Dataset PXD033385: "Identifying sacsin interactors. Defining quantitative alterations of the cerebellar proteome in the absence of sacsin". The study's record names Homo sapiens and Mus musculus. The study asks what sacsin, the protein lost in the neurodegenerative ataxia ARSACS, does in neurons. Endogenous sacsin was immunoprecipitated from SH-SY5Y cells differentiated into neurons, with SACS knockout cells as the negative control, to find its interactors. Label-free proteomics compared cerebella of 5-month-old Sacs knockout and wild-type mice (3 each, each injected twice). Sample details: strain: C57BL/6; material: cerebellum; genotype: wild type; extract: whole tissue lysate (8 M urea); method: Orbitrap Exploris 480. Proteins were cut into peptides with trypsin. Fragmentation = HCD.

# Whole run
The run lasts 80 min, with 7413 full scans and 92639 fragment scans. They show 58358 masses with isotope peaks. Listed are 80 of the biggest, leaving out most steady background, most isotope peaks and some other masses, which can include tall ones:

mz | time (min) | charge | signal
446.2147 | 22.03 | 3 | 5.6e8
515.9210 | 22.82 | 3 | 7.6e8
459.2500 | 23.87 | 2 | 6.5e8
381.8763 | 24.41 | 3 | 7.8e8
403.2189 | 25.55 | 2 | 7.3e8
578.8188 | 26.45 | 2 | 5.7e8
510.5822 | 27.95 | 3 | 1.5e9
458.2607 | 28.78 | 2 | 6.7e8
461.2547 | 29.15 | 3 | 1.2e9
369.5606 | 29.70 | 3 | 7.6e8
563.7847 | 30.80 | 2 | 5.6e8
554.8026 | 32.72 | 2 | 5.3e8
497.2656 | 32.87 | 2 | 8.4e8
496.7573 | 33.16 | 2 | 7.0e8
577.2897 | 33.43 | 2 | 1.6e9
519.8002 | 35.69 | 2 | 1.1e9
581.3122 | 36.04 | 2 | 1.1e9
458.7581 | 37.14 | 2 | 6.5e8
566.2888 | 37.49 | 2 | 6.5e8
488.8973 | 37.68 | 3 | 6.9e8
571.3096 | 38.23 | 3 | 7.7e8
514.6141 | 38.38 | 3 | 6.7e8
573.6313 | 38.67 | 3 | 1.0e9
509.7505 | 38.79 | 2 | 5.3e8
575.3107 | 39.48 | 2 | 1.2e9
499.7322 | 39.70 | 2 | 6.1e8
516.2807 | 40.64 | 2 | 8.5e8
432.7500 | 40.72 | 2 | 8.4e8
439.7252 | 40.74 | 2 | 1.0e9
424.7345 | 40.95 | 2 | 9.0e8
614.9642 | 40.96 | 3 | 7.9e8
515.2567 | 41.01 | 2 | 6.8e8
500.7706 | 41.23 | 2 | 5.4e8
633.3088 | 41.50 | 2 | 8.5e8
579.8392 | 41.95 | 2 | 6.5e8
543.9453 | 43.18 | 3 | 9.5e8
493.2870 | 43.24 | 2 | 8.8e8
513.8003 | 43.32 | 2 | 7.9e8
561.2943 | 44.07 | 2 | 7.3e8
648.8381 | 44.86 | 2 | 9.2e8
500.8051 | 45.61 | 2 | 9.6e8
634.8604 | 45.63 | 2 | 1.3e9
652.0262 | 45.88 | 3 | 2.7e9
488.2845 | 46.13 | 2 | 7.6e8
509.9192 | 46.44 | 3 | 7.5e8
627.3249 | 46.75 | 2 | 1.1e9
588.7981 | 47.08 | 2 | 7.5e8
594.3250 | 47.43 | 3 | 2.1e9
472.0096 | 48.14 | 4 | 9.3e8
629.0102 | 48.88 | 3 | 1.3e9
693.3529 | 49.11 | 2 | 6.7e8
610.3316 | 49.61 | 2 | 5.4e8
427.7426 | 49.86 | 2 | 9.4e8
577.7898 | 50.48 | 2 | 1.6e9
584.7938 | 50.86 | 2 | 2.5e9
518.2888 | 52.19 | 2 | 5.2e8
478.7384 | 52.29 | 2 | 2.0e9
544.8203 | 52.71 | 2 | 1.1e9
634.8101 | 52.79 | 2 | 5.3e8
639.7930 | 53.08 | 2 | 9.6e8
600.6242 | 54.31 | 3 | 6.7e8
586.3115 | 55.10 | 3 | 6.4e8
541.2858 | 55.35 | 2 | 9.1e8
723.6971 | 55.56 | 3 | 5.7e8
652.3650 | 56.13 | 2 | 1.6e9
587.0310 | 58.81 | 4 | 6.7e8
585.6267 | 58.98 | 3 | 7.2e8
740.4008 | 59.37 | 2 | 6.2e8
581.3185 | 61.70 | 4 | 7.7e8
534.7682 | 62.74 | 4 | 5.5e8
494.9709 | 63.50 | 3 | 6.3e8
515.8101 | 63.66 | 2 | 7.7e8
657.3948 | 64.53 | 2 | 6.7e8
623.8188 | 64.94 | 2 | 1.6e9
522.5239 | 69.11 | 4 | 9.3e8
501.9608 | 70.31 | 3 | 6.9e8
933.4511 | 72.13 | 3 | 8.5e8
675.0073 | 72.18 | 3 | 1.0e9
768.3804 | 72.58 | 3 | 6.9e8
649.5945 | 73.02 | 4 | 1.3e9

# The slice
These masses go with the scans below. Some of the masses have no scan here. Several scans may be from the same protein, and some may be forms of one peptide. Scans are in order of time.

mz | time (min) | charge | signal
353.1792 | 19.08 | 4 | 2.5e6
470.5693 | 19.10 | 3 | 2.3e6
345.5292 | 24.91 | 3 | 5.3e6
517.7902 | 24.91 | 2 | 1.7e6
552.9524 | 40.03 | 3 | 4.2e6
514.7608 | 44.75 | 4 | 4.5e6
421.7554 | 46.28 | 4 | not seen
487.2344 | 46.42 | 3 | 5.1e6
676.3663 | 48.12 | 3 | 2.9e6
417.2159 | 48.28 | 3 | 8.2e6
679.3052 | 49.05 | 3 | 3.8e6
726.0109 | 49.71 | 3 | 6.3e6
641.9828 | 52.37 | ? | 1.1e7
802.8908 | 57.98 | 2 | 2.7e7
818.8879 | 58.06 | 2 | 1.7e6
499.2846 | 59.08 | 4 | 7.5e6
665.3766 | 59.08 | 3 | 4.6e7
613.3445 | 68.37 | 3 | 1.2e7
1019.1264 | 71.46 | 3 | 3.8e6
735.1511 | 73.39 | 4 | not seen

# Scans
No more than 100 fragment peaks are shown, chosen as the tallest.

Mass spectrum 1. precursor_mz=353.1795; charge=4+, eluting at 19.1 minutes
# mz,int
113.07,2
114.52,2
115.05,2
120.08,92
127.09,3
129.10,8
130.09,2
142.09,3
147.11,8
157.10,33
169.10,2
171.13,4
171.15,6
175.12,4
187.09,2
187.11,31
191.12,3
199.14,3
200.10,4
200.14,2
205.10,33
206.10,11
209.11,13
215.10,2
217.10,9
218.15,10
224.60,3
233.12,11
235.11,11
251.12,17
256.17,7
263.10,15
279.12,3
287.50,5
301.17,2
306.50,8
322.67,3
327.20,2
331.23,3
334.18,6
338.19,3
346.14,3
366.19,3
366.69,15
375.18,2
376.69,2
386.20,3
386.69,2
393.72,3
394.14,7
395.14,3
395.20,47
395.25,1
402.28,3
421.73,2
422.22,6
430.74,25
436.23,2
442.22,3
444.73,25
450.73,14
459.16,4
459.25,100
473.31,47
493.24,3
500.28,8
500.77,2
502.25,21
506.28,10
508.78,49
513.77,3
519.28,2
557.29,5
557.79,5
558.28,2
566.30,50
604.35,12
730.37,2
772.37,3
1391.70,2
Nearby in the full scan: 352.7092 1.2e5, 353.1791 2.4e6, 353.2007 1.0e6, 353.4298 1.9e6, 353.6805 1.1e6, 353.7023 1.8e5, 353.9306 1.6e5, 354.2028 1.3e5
Annotation: 147.11 y1 +K, 430.74 y7^2, 287.50 y7^3, 459.25 y8^2 +G, 306.50 y8^3, 508.78 y9^2 +V, 566.30 y10^2 +D, 279.12 b2 +MF, 394.14 b3 +D, 129.10 y1-H2O, 130.09 y1-NH3, 393.72 y6-NH3^2, 421.73 y7-H2O^2, 422.22 y7-NH3^2, 450.73 y8-NH3^2, 557.29 y10-H2O^2, 557.79 y10-NH3^2, 251.12 a2, 115.05 int(GG), 157.10 int(VG), 187.11 int(DV-CO), 215.10 int(DV), 235.11 int(FD-CO), 263.10 int(FD), 120.08 F immonium
Best hit: MFDVGGQRSERK
Confidence in the match: 99%

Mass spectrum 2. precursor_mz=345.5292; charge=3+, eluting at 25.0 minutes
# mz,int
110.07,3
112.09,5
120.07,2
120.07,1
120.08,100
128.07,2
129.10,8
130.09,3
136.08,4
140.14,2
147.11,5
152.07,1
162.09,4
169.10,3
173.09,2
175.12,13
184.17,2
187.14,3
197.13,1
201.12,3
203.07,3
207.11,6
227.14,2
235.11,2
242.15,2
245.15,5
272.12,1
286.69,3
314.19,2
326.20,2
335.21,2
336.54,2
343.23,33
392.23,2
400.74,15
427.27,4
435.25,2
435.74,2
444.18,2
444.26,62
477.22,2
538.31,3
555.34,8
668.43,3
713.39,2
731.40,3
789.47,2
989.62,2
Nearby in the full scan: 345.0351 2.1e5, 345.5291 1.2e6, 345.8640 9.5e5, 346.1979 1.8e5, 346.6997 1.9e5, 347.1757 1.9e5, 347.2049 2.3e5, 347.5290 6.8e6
Annotation: 175.12 y1 +R, 286.69 y4^2 +QIR, 343.23 y5^2 +I, 400.74 y6^2 +D, 444.26 y7^2 +S, 235.11 b2 +FS, 314.19 y2-NH3, 427.27 y3-NH3, 555.34 y4-NH3, 668.43 y5-NH3, 392.23 y6-NH3^2, 435.25 y7-H2O^2, 435.74 y7-NH3^2, 207.11 a2, 203.07 int(SD), 242.15 int(IQ), 112.09 R-NH3 immonium, 120.08 F immonium
Best hit: FSDIQIRR
Confidence in the match: 99%

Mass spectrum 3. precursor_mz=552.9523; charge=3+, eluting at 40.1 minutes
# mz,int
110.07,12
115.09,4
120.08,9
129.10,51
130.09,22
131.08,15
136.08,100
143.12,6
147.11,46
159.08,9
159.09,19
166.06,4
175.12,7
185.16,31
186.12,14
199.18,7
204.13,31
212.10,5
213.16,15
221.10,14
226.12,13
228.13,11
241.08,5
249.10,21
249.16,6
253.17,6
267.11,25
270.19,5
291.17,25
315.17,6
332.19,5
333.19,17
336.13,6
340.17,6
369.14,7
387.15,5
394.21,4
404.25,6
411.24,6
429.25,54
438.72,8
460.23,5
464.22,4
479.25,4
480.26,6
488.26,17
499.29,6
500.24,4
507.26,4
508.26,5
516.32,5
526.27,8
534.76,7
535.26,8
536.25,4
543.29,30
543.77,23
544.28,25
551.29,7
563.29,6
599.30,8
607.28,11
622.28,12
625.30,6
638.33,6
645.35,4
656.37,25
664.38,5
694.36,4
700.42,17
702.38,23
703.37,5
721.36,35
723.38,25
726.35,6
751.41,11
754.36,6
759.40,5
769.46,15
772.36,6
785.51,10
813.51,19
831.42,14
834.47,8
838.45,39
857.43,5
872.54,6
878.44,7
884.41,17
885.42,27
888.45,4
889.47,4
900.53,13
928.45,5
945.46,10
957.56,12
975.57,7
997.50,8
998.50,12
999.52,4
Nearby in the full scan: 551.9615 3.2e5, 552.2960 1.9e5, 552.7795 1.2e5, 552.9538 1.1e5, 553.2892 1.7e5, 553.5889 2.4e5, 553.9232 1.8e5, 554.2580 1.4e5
Annotation: 147.11 y1 +K, 516.32 y4 +QQL, 645.35 y5 +E, 702.38 y6 +G, 831.42 y7 +E, 945.46 y8 +N, 213.16 b2 +VL, 599.30 b5 +EEQ, 129.10 y1-H2O, 130.09 y1-NH3, 928.45 y8-NH3, 185.16 a2
Best hit: VLEEQINEGEQQLK
Confidence in the match: 90%
Likely also present: SAGKYDVYLINPQGK (3+, m/z 551.63): 159.08 b2, 204.13 y2, 332.19 y3, 429.25 y4, 507.26 b5, 543.29 y5, 622.28 b6, 656.37 y6, 721.36 b7, 769.46 y7, 884.41 b8, 997.50 b9

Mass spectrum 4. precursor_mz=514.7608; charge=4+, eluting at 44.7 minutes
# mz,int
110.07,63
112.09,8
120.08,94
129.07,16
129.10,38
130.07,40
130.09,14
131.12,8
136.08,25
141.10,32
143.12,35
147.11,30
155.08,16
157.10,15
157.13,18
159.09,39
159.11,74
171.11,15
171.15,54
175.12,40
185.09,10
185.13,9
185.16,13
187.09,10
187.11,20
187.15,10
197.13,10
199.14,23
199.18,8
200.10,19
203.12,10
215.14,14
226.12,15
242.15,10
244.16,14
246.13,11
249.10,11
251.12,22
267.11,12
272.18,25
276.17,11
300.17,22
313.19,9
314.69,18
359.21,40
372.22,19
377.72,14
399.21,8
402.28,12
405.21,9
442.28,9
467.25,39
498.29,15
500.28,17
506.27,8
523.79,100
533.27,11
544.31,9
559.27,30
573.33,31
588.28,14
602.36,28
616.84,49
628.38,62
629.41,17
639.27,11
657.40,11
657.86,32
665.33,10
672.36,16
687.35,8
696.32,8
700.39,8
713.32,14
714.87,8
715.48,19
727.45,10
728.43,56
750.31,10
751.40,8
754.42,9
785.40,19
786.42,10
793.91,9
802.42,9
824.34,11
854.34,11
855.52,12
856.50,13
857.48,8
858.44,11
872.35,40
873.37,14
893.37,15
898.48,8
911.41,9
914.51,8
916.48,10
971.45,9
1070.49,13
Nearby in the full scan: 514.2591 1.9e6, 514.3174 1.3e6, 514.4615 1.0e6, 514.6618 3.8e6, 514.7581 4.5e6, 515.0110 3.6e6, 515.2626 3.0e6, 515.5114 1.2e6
Annotation: 175.12 y1 +R, 359.21 y5^2, 467.25 y7^2 +TD, 523.79 y8^2 +L, 573.33 y9^2 +V, 616.84 y10^2 +S, 802.42 y14^2, 187.11 b2 +SV, 639.27 b6, 824.34 b8 +GQ, 500.28 y3-NH3, 700.39 y5-NH3, 916.48 y7-NH3, 672.36 y11-NH3^2, 793.91 y14-NH3^2, 893.37 b9-H2O, 159.11 a2, 110.07 H immonium, 112.09 R-NH3 immonium, 159.09 W immonium
Best hit: SVEHADGQSVLTDSLWRR
Confidence in the match: 99%

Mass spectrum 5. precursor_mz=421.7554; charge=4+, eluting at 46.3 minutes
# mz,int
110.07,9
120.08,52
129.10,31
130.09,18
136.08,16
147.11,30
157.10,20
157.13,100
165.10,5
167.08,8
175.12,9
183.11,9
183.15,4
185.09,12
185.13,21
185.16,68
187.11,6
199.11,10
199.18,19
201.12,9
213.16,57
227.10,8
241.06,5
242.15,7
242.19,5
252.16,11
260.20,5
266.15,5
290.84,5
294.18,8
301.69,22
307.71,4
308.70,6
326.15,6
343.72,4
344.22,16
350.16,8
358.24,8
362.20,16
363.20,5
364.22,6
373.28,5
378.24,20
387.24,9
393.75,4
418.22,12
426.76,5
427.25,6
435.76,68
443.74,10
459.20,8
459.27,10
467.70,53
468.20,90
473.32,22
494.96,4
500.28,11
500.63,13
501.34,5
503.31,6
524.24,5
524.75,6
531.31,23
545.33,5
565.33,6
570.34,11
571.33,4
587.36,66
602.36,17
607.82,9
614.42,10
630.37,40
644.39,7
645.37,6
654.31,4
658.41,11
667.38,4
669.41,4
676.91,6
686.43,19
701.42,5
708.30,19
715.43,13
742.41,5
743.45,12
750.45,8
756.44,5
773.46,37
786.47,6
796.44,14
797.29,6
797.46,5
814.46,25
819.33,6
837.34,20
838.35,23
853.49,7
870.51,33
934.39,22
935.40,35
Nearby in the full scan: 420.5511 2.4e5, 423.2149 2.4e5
Annotation: 147.11 y1 +K, 473.32 y4 +GIR, 587.36 y5 +N, 294.18 y5^2, 686.43 y6 +V, 343.72 y6^2, 773.46 y7 +S, 387.24 y7^2, 870.51 y8 +P, 435.76 y8^2, 290.84 y8^3, 676.91 y12^2, 750.45 y13^2 +F, 500.63 y13^3, 185.13 b2 +AL, 715.43 b6, 129.10 y1-H2O, 130.09 y1-NH3, 570.34 y5-NH3, 669.41 y6-NH3, 756.44 y7-NH3, 378.24 y7-H2O^2, 853.49 y8-NH3, 426.76 y8-H2O^2, 427.25 y8-NH3^2, 797.46 b7-NH3, 157.13 a2, 418.22 int(FNR), 531.31 int(LFNR), 120.08 F immonium
Best hit: ALFNRLVPSVNGIRK
Confidence in the match: 99%

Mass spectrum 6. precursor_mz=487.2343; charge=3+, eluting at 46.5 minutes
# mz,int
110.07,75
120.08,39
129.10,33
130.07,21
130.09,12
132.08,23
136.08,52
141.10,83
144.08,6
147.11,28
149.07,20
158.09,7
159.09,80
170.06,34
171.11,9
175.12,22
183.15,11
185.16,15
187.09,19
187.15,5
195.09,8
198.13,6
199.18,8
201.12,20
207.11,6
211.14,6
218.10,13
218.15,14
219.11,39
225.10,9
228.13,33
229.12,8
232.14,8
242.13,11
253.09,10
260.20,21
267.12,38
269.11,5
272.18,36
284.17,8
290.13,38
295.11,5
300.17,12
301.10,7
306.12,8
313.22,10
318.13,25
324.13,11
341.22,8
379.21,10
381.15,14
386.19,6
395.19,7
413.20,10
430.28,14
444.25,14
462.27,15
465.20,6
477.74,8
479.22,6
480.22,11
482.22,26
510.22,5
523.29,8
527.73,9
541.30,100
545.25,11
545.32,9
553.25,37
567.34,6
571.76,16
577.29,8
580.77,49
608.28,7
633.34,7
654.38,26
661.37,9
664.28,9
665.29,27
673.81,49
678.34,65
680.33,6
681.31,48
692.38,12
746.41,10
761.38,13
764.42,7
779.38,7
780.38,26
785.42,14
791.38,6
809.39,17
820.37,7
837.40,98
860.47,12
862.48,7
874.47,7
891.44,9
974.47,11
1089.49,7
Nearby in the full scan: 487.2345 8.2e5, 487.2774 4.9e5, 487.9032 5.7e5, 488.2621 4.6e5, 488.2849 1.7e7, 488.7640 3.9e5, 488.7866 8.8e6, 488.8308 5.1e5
Annotation: 175.12 y1 +R, 232.14 y2 +G, 379.21 y3 +F, 482.22 y4 +C, 553.25 y5 +A, 681.31 y6 +Q, 780.38 y7 +V, 837.40 y8 +G, 974.47 y9 +H, 1089.49 y10 +D, 545.25 y10^2, 580.77 y11^2 +A, 673.81 y12^2 +W, 300.17 b2 +LW, 779.38 b7, 158.09 y1-NH3, 465.20 y4-NH3, 664.28 y6-NH3, 820.37 y8-NH3, 571.76 y11-H2O^2, 665.29 y12-NH3^2, 272.18 a2, 324.13 int(ADH), 381.15 int(ADHG), 110.07 H immonium, 120.08 F immonium, 159.09 W immonium
Best hit: LWADHGVQACFGR
Confidence in the match: 99%

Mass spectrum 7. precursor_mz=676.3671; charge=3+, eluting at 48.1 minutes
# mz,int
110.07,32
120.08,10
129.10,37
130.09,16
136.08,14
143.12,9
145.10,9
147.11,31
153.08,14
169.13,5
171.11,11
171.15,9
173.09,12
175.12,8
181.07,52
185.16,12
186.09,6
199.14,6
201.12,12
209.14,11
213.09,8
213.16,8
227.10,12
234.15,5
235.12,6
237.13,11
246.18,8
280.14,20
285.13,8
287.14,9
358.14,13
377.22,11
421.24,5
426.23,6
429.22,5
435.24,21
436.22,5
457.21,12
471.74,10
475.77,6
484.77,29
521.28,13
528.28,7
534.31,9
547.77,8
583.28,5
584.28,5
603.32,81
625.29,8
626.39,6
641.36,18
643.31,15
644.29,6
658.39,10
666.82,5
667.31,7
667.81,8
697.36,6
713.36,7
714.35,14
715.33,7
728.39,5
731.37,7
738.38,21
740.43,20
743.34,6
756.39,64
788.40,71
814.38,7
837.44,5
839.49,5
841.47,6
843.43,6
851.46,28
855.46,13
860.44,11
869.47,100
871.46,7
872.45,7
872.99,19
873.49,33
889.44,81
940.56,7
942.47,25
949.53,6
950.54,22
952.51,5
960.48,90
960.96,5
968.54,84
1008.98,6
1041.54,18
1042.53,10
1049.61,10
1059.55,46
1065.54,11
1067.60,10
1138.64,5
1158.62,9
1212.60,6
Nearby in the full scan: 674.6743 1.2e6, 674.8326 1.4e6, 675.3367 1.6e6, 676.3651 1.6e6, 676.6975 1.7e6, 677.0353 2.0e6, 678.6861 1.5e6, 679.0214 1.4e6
Annotation: 147.11 y1 +K, 246.18 y2 +V, 377.22 y3 +M, 603.32 y5 +PE, 731.37 y6 +Q, 788.40 y7 +G, 889.44 y8 +T, 960.48 y9 +A, 1059.55 y10 +V, 1158.62 y11 +V, 949.53 y18^2, 528.28 b5, 643.31 b6 +D, 756.39 b7 +I, 869.47 b8 +L, 435.24 b8^2, 968.54 b9 +V, 484.77 b9^2, 534.31 b10^2 +V, 1138.64 b11 +A, 129.10 y1-H2O, 130.09 y1-NH3, 713.36 y6-H2O, 714.35 y6-NH3, 436.22 y8-H2O^2, 942.47 y9-H2O, 471.74 y9-H2O^2, 1041.54 y10-H2O, 1042.53 y10-NH3, 521.28 y10-H2O^2, 625.29 b6-H2O, 738.38 b7-H2O, 851.46 b8-H2O, 426.23 b8-H2O^2, 950.54 b9-H2O, 475.77 b9-H2O^2, 201.12 a2, 143.12 int(VA-CO), 145.10 int(AT-CO), 171.11 int(VA), 171.15 int(VV-CO), 173.09 int(AT), 185.16 int(LV-CO), 186.09 int(GQ), 199.14 int(VV), 213.16 int(LV), 227.10 int(PE), 287.14 int(TGQ), 457.21 int(PEMV)
Best hit: EVNKGDILVVATGQPEMVK
Confidence in the match: 99%

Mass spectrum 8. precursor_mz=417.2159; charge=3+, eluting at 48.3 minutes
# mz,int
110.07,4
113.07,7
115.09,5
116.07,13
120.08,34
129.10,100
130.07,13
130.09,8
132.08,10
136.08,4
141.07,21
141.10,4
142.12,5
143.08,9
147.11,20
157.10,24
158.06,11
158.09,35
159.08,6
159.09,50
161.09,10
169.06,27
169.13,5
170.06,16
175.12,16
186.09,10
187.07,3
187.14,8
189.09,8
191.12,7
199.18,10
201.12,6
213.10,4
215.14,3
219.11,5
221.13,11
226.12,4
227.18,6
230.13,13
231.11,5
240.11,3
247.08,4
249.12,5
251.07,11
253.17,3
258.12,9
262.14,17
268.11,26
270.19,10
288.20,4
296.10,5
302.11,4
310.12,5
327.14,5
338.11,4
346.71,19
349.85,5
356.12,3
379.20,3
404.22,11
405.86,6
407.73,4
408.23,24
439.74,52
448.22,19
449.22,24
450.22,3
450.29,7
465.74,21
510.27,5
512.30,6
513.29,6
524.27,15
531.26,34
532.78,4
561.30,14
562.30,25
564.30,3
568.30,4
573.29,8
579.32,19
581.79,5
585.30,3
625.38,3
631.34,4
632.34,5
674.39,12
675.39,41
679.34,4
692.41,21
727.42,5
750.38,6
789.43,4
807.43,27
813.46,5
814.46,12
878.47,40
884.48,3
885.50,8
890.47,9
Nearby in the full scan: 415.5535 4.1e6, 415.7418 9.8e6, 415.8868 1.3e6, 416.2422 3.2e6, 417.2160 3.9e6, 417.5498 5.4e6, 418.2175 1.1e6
Annotation: 147.11 y1 +K, 579.32 y4 +ERF, 692.41 y5 +I, 346.71 y5^2, 807.43 y6 +D, 404.22 y6^2, 878.47 y7 +A, 439.74 y7^2, 532.78 y8^2 +W, 568.30 y9^2 +A, 186.09 b2 +NA, 129.10 y1-H2O, 130.09 y1-NH3, 789.43 y6-H2O, 524.27 y8-NH3^2, 169.06 b2-NH3, 158.09 a2, 159.08 int(AD-CO), 187.07 int(AD), 230.13 int(AW-CO), 258.12 int(AW), 120.08 F immonium, 159.09 W immonium
Best hit: NAWADIERFK
Confidence in the match: 99%

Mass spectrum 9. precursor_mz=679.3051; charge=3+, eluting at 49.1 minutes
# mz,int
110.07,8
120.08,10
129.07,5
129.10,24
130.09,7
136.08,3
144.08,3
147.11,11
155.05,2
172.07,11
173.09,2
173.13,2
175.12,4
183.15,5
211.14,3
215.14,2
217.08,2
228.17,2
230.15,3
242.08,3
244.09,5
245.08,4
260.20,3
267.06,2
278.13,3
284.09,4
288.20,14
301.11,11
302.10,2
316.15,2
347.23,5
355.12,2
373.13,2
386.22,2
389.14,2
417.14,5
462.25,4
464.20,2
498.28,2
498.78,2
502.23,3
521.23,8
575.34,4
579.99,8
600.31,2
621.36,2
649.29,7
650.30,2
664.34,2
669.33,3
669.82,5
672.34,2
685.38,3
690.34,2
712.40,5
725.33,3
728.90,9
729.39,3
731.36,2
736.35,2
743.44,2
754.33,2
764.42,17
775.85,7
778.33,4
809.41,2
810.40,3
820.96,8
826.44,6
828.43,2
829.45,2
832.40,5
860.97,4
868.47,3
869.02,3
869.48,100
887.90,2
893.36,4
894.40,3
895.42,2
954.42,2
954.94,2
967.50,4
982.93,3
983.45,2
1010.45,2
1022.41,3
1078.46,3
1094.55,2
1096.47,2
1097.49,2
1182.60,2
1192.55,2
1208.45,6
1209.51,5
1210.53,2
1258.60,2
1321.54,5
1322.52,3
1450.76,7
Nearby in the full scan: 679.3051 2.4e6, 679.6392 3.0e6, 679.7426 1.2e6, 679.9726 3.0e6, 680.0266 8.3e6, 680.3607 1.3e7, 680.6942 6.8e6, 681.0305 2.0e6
Annotation: 175.12 y1 +R, 278.13 y2 +C, 464.20 y3 +W, 521.23 y4 +G, 649.29 y5 +Q, 778.33 y6 +E, 893.36 y7 +D, 1022.41 y8 +E, 1208.45 y10 +GE, 1321.54 y11 +L, 725.33 y12^2 +K, 775.85 y13^2 +T, 832.40 y14^2 +L, 954.42 y16^2 +DE, 982.93 y17^2 +G, 129.07 b2 +AG, 244.09 b3 +D, 373.13 b4 +E, 828.43 b8, 1258.60 b12, 887.90 y15-H2O^2, 355.12 b4-H2O
Best hit: AGDELTKLGEEDEQGWCR
Confidence in the match: 99%

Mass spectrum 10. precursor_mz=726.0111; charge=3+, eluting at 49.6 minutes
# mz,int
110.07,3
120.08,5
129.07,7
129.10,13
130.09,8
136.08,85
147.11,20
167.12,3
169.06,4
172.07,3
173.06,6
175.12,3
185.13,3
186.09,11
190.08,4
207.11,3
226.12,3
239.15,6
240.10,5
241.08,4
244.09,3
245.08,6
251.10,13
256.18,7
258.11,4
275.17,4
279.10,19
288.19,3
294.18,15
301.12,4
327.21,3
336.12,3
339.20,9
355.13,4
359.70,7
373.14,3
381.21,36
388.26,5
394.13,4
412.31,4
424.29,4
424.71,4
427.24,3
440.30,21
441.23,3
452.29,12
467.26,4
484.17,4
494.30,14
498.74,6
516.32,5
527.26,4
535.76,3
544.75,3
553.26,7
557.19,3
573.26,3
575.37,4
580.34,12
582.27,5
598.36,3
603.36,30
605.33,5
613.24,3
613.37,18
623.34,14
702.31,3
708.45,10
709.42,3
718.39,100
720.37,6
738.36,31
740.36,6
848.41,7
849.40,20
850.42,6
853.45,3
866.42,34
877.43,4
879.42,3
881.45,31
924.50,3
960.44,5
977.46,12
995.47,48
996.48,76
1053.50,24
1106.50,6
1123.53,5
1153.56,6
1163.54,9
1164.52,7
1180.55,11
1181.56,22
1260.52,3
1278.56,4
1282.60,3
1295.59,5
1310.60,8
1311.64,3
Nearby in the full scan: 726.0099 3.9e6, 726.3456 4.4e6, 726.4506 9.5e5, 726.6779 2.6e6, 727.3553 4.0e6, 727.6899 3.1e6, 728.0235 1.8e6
Annotation: 147.11 y1 +K, 294.18 y2 +F, 381.21 y3 +S, 494.30 y4 +L, 623.34 y5 +E, 738.36 y6 +D, 866.42 y7 +Q, 995.47 y8 +E, 1123.53 y9 +Q, 1180.55 y10 +G, 1295.59 y11 +D, 256.18 b2 +VR, 327.21 b3 +A, 440.30 b4 +L, 603.36 b5 +Y, 718.39 b6 +D, 359.70 b6^2, 881.45 b7 +Y, 441.23 b7^2, 996.48 b8 +D, 498.74 b8^2, 1053.50 b9 +G, 527.26 b9^2, 1181.56 b10 +Q, 1310.60 b11 +E, 129.10 y1-H2O, 130.09 y1-NH3, 605.33 y5-H2O, 848.41 y7-H2O, 849.40 y7-NH3, 424.71 y7-H2O^2, 977.46 y8-H2O, 1106.50 y9-NH3, 553.26 y9-H2O^2, 1278.56 y11-NH3, 239.15 b2-NH3, 120.08 b2-NH3^2, 1163.54 b10-H2O, 1164.52 b10-NH3, 582.27 b10-H2O^2, 575.37 a5, 853.45 a7, 1153.56 a10, 1282.60 a11, 173.06 int(DG), 185.13 int(AL), 186.09 int(GQ), 240.10 int(QE-H2O), 244.09 int(QD), 245.08 int(DE), 251.10 int(YD-CO), 258.11 int(QE), 279.10 int(YD), 301.12 int(DGQ), 336.12 int(YDG), 355.13 int(EQD-H2O), 373.14 int(EQD), 557.19 int(YDYD), 136.08 Y immonium
Best hit: VRALYDYDGQEQDELSFK
Confidence in the match: 99%

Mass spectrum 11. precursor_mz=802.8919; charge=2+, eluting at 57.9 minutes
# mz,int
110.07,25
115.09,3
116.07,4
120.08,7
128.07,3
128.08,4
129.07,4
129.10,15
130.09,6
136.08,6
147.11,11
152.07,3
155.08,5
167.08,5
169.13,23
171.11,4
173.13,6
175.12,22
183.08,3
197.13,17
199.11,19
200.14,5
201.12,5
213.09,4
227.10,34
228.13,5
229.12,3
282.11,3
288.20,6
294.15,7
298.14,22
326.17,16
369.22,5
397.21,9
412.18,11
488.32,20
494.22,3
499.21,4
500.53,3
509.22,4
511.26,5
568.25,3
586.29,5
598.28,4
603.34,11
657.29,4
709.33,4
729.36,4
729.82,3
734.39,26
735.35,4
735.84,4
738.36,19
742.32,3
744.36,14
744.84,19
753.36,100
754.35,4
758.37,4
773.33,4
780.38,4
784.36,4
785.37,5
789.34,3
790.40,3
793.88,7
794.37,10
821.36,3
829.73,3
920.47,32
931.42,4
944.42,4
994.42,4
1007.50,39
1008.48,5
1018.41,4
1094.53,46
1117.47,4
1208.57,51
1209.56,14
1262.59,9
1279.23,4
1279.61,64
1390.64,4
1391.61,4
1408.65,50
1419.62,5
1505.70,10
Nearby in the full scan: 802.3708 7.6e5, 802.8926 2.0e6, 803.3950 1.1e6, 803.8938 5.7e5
Annotation: 175.12 y1 +R, 288.20 y2 +I, 488.32 y4 +TV, 603.34 y5 +D, 734.39 y6 +M, 920.47 y7 +W, 1007.50 y8 +S, 1094.53 y9 +S, 1208.57 y10 +N, 1279.61 y11 +A, 1408.65 y12 +E, 1505.70 y13 +P, 753.36 y13^2, 197.13 b2 +VP, 326.17 b3 +E, 397.21 b4 +A, 511.26 b5 +N, 598.28 b6 +S, 1117.47 b10, 1262.59 y11-NH3, 1390.64 y12-H2O, 1391.61 y12-NH3, 744.36 y13-H2O^2, 744.84 y13-NH3^2, 494.22 b5-NH3, 169.13 a2, 369.22 a4, 793.88 parent-H2O^2, 794.37 parent-NH3^2, 173.13 int(TV-CO), 199.11 int(PE-CO), 201.12 int(TV), 227.10 int(PE), 298.14 int(PEA), 412.18 int(PEAN)
Best hit: VPEANSSWMDTVIR
Confidence in the match: 99%

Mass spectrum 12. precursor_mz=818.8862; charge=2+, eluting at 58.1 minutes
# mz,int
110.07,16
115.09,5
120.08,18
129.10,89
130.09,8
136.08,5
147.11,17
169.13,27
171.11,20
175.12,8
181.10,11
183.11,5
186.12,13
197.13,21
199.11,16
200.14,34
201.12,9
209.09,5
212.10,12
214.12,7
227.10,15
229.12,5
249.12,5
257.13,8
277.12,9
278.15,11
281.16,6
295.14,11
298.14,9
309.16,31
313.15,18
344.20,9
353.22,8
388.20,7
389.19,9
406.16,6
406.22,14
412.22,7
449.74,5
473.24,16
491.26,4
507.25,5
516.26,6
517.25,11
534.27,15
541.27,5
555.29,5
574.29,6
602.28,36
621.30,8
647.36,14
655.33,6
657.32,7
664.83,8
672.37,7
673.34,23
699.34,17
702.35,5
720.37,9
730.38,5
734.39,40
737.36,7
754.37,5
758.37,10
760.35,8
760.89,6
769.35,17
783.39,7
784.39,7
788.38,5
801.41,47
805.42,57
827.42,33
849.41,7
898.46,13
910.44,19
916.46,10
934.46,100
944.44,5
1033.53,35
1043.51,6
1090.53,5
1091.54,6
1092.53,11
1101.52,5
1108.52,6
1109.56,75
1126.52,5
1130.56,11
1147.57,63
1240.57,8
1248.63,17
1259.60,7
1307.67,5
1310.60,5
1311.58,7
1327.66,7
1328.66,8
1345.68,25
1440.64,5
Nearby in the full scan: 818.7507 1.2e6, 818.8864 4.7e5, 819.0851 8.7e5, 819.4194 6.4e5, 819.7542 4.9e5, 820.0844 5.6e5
Annotation: 175.12 y1 +R, 734.39 y6, 1126.52 y9 +SSW[+31.9898], 1240.57 y10 +N, 1440.64 y12 +EA, 769.35 y13^2 +P, 197.13 b2 +VP, 1108.52 y9-H2O, 760.35 y13-H2O^2, 169.13 a2
Best hit: VPEANSSW[+31.9898]MDTVIR
Confidence in the match: 35%

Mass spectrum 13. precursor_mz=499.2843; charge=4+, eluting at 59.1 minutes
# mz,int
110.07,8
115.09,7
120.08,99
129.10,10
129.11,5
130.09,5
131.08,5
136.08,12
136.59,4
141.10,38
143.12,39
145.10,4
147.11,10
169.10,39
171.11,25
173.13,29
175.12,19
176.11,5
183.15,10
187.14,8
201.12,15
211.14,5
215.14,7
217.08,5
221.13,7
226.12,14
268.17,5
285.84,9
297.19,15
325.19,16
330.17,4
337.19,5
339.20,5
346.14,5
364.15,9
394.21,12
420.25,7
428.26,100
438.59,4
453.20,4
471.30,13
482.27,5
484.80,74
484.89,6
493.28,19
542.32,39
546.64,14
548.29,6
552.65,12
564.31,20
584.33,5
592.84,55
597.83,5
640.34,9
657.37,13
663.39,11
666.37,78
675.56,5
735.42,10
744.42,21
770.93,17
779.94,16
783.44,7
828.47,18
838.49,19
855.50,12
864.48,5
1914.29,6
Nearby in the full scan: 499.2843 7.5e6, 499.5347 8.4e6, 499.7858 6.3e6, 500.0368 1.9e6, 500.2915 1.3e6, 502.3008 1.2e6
Annotation: 175.12 y1 +R, 428.26 y7^2, 285.84 y7^3, 484.80 y8^2 +I, 542.32 y9^2 +D, 592.84 y10^2 +T, 666.37 y11^2 +F, 744.42 y13^2 +GV, 779.94 y14^2 +A, 828.47 y15^2 +P, 552.65 y15^3, 171.11 b2 +VA, 268.17 b3 +P, 339.20 b4 +A, 564.31 b7 +PAG, 838.49 y7-NH3, 584.33 y10-NH3^2, 657.37 y11-H2O^2, 735.42 y13-H2O^2, 770.93 y14-H2O^2, 143.12 a2, 141.10 int(AP-CO), 169.10 int(AP), 173.13 int(IS-CO), 183.15 int(IP-CO), 201.12 int(IS), 211.14 int(IP), 217.08 int(TD), 226.12 int(PAG), 325.19 int(PAGV), 337.19 int(APAP), 346.14 int(FTD-H2O), 364.15 int(FTD), 394.21 int(PAPAG), 493.28 int(PAPAGV), 120.08 F immonium, 129.11 R immonium
Best hit: VAPAPAGVFTDIPISNIRR
Confidence in the match: 99%

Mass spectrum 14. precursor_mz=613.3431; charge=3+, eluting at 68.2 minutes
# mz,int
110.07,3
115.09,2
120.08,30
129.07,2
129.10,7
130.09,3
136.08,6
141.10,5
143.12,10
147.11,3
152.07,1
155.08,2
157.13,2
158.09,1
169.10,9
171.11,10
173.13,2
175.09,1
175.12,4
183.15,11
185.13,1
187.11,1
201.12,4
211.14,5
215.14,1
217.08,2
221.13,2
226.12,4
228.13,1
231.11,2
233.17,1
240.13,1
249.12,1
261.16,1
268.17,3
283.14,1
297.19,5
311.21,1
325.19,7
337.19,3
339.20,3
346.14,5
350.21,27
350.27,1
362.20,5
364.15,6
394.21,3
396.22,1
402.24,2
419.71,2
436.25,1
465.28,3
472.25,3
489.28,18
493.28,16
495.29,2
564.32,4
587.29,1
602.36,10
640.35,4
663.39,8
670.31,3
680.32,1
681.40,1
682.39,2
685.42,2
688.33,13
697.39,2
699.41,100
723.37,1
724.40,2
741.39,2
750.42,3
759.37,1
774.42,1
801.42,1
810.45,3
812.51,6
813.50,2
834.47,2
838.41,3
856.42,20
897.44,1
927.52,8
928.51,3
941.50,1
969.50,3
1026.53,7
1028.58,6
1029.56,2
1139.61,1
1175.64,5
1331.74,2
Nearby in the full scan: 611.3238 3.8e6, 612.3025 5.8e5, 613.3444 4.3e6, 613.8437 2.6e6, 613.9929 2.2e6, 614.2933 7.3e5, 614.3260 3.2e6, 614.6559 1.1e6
Against scan 13, the neutral mass is about 156.10 Da lighter. Shared peaks include that scan's b2, b3, b4, b7 and y1. Shifted by that mass, divided by the ion's charge: that scan's y7^2 to 350.21 (y6^2 here), y15^2 to 750.42 (y14^2 here).
Annotation: 175.12 y1 +R, 402.24 y3 +NI, 489.28 y4 +S, 602.36 y5 +I, 699.41 y6 +P, 350.21 y6^2, 812.51 y7 +I, 927.52 y8 +D, 1028.58 y9 +T, 1175.64 y10 +F, 1331.74 y12 +GV, 750.42 y14^2 +PA, 834.47 y16^2 +PA, 171.11 b2 +VA, 268.17 b3 +P, 339.20 b4 +A, 436.25 b5 +P, 564.32 b7 +AG, 663.39 b8 +V, 810.45 b9 +F, 1026.53 b11 +TD, 1139.61 b12 +I, 158.09 y1-NH3, 472.25 y4-NH3, 681.40 y6-H2O, 682.39 y6-NH3, 143.12 a2, 311.21 a4, 129.07 int(AG), 141.10 int(AP-CO), 169.10 int(AP), 173.13 int(IS-CO), 183.15 int(IP-CO), 201.12 int(IS), 211.14 int(IP), 217.08 int(TD), 221.13 int(FT-CO), 226.12 int(PAG), 228.13 int(NI), 231.11 int(FT-H2O), 240.13 int(APA), 249.12 int(FT), 325.19 int(PAGV), 337.19 int(APAP), 346.14 int(FTD-H2O), 364.15 int(FTD), 394.21 int(PAPAG), 493.28 int(PAPAGV), 120.08 F immonium
Best hit: VAPAPAGVFTDIPISNIR
Confidence in the match: 99%

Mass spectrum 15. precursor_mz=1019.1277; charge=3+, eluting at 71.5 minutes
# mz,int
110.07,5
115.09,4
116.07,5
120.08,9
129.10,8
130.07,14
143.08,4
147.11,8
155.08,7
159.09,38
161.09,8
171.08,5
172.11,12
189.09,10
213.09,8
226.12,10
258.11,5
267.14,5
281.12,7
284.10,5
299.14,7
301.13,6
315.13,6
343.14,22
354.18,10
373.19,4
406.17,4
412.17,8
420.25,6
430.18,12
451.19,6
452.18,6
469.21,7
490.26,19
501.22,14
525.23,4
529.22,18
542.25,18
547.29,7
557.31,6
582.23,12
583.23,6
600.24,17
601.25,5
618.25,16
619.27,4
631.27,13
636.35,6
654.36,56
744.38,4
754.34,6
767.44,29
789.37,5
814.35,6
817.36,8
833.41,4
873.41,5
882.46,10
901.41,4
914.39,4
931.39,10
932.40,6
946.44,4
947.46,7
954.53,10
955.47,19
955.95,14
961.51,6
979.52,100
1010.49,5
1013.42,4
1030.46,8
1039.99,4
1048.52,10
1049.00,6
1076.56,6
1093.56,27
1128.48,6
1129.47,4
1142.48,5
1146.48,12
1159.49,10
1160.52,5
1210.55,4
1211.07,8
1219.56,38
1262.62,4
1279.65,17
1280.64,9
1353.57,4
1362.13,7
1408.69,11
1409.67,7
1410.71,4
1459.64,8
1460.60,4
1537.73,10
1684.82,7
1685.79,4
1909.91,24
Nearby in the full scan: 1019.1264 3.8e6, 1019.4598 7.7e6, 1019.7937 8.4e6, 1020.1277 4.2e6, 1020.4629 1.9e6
Annotation: 147.11 y1 +K, 420.25 y4 +TTA, 557.31 y5 +H, 654.36 y6 +P, 767.44 y7 +L, 882.46 y8 +D, 979.52 y9 +P, 490.26 y9^2, 1093.56 y10 +N, 547.29 y10^2, 1279.65 y11 +W, 1408.69 y12 +E, 1537.73 y13 +E, 1909.91 y16 +PQF, 955.47 y16^2, 1219.56 y20^2, 1362.13 y23^2 +PGM, 189.09 b2 +ST, 618.25 b7, 1146.48 b11, 129.10 y1-H2O, 636.35 y6-H2O, 961.51 y9-H2O, 1262.62 y11-NH3, 946.44 y16-H2O^2, 1039.99 y17-NH3^2, 1210.55 y20-H2O^2, 171.08 b2-H2O, 258.11 b3-H2O, 315.13 b4-H2O, 469.21 b6-H2O, 600.24 b7-H2O, 1353.57 b13-H2O, 161.09 a2, 155.08 int(GP), 213.09 int(PD), 226.12 int(PQ), 299.14 int(SGPG), 301.13 int(NW), 343.14 int(PMN), 373.19 int(PQF), 430.18 int(EWN), 529.22 int(PMNW), 631.27 int(PQFEE), 817.36 int(PQFEEW), 110.07 H immonium, 120.08 F immonium, 159.09 W immonium
Best hit: STSGPGMPMNWPQFEEWNPDLPHTTAK
Confidence in the match: 99%

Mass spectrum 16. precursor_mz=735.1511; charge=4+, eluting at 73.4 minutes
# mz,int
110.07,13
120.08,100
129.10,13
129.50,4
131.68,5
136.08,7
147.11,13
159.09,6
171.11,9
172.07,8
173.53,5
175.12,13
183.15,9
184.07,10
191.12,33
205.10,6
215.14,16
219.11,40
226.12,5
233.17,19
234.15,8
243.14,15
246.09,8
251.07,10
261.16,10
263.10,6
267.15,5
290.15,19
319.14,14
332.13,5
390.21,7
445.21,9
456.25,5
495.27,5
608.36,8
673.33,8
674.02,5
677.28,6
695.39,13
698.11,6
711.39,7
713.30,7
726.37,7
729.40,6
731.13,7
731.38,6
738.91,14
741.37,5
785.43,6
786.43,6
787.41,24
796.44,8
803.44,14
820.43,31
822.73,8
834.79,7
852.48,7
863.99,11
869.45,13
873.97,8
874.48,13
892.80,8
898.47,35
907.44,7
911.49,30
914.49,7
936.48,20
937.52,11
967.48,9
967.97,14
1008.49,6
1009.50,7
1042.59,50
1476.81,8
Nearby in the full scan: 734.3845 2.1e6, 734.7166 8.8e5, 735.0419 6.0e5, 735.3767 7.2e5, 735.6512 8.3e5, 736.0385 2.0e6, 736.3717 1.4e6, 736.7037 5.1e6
Annotation: 147.11 y1 +K, 234.15 y2 +S, 1476.81 y13, 738.91 y13^2, 863.99 y15^2 +HI, 937.52 y16^2 +F, 1042.59 y18^2 +PI, 695.39 y18^3, 785.43 y21^3 +GNV, 219.11 b2 +FA, 290.15 b3 +A, 731.38 b13^2, 674.02 b18^3, 129.10 y1-H2O, 191.12 a2, 319.14 int(FGN), 495.27 int(PIFH), 608.36 int(PIFHI), 110.07 H immonium, 120.08 F immonium
Best hit: FAAFFGNVPIFHIPGRTFPVDILFSK
Confidence in the match: 90%

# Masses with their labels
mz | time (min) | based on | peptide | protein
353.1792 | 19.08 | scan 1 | MFDVGGQRSERK | Gnai2 (or a close relative)
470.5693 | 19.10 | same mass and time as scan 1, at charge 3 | MFDVGGQRSERK | Gnai2 (or a close relative)
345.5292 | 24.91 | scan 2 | FSDIQIRR | Mthfd1
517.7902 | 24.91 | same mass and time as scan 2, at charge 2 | FSDIQIRR | Mthfd1
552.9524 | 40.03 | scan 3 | VLEEQINEGEQQLK | Snx4
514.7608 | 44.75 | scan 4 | SVEHADGQSVLTDSLWRR | Snx4
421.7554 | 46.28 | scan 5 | ALFNRLVPSVNGIRK | Mthfd1
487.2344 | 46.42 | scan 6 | LWADHGVQACFGR | Gnai2
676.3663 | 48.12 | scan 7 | EVNKGDILVVATGQPEMVK | Mthfd1
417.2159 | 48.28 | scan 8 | NAWADIERFK | Snx4
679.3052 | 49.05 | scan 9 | AGDELTKLGEEDEQGWCR | Pacsin1
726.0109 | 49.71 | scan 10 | VRALYDYDGQEQDELSFK | Pacsin1
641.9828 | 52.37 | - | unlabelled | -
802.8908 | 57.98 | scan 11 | VPEANSSWMDTVIR | Dlat
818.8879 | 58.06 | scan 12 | VPEANSSW[+31.9898]MDTVIR (only a guess) | Dlat, if the peptide is right
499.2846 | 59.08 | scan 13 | VAPAPAGVFTDIPISNIRR | Dlat
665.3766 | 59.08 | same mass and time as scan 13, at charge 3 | VAPAPAGVFTDIPISNIRR | Dlat
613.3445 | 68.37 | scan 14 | VAPAPAGVFTDIPISNIR | Dlat
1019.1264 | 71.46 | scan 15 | STSGPGMPMNWPQFEEWNPDLPHTTAK | Pacsin1
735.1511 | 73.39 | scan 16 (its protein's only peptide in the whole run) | FAAFFGNVPIFHIPGRTFPVDILFSK | DHX38 (rests on one peptide)

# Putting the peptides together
- Scans 1 and 6: 2 peptides of Guanine nucleotide-binding protein G(i) subunit alpha-2 (Gnai2, P08752). These scans cover residues 131-143 and 199-210 of its 355 residues. 1 of the peptides could also come from a close relative.
- Scans 2, 5 and 7: 3 peptides of C-1-tetrahydrofolate synthase, cytoplasmic (Mthfd1, Q922D8). These scans cover residues 205-223 and 474-496 of its 935 residues.
- Scans 3, 4 and 8: 3 peptides of Sorting nexin-4 (Snx4, Q91YJ2). These scans cover residues 89-106, 377-390 and 402-411 of its 450 residues.
- Scans 9, 10 and 15: 3 peptides of Protein kinase C and casein kinase substrate in neurons protein 1 (Pacsin1, Q61644). These scans cover residues 286-312 and 387-422 of its 441 residues.
- Scans 11, 13 and 14: 3 peptides of Dihydrolipoyllysine-residue acetyltransferase component of pyruvate dehydrogenase complex, mitochondrial (Dlat, Q8BMF4). These scans cover residues 407-425 and 486-499 of its 642 residues. Scan 12 may belong here too.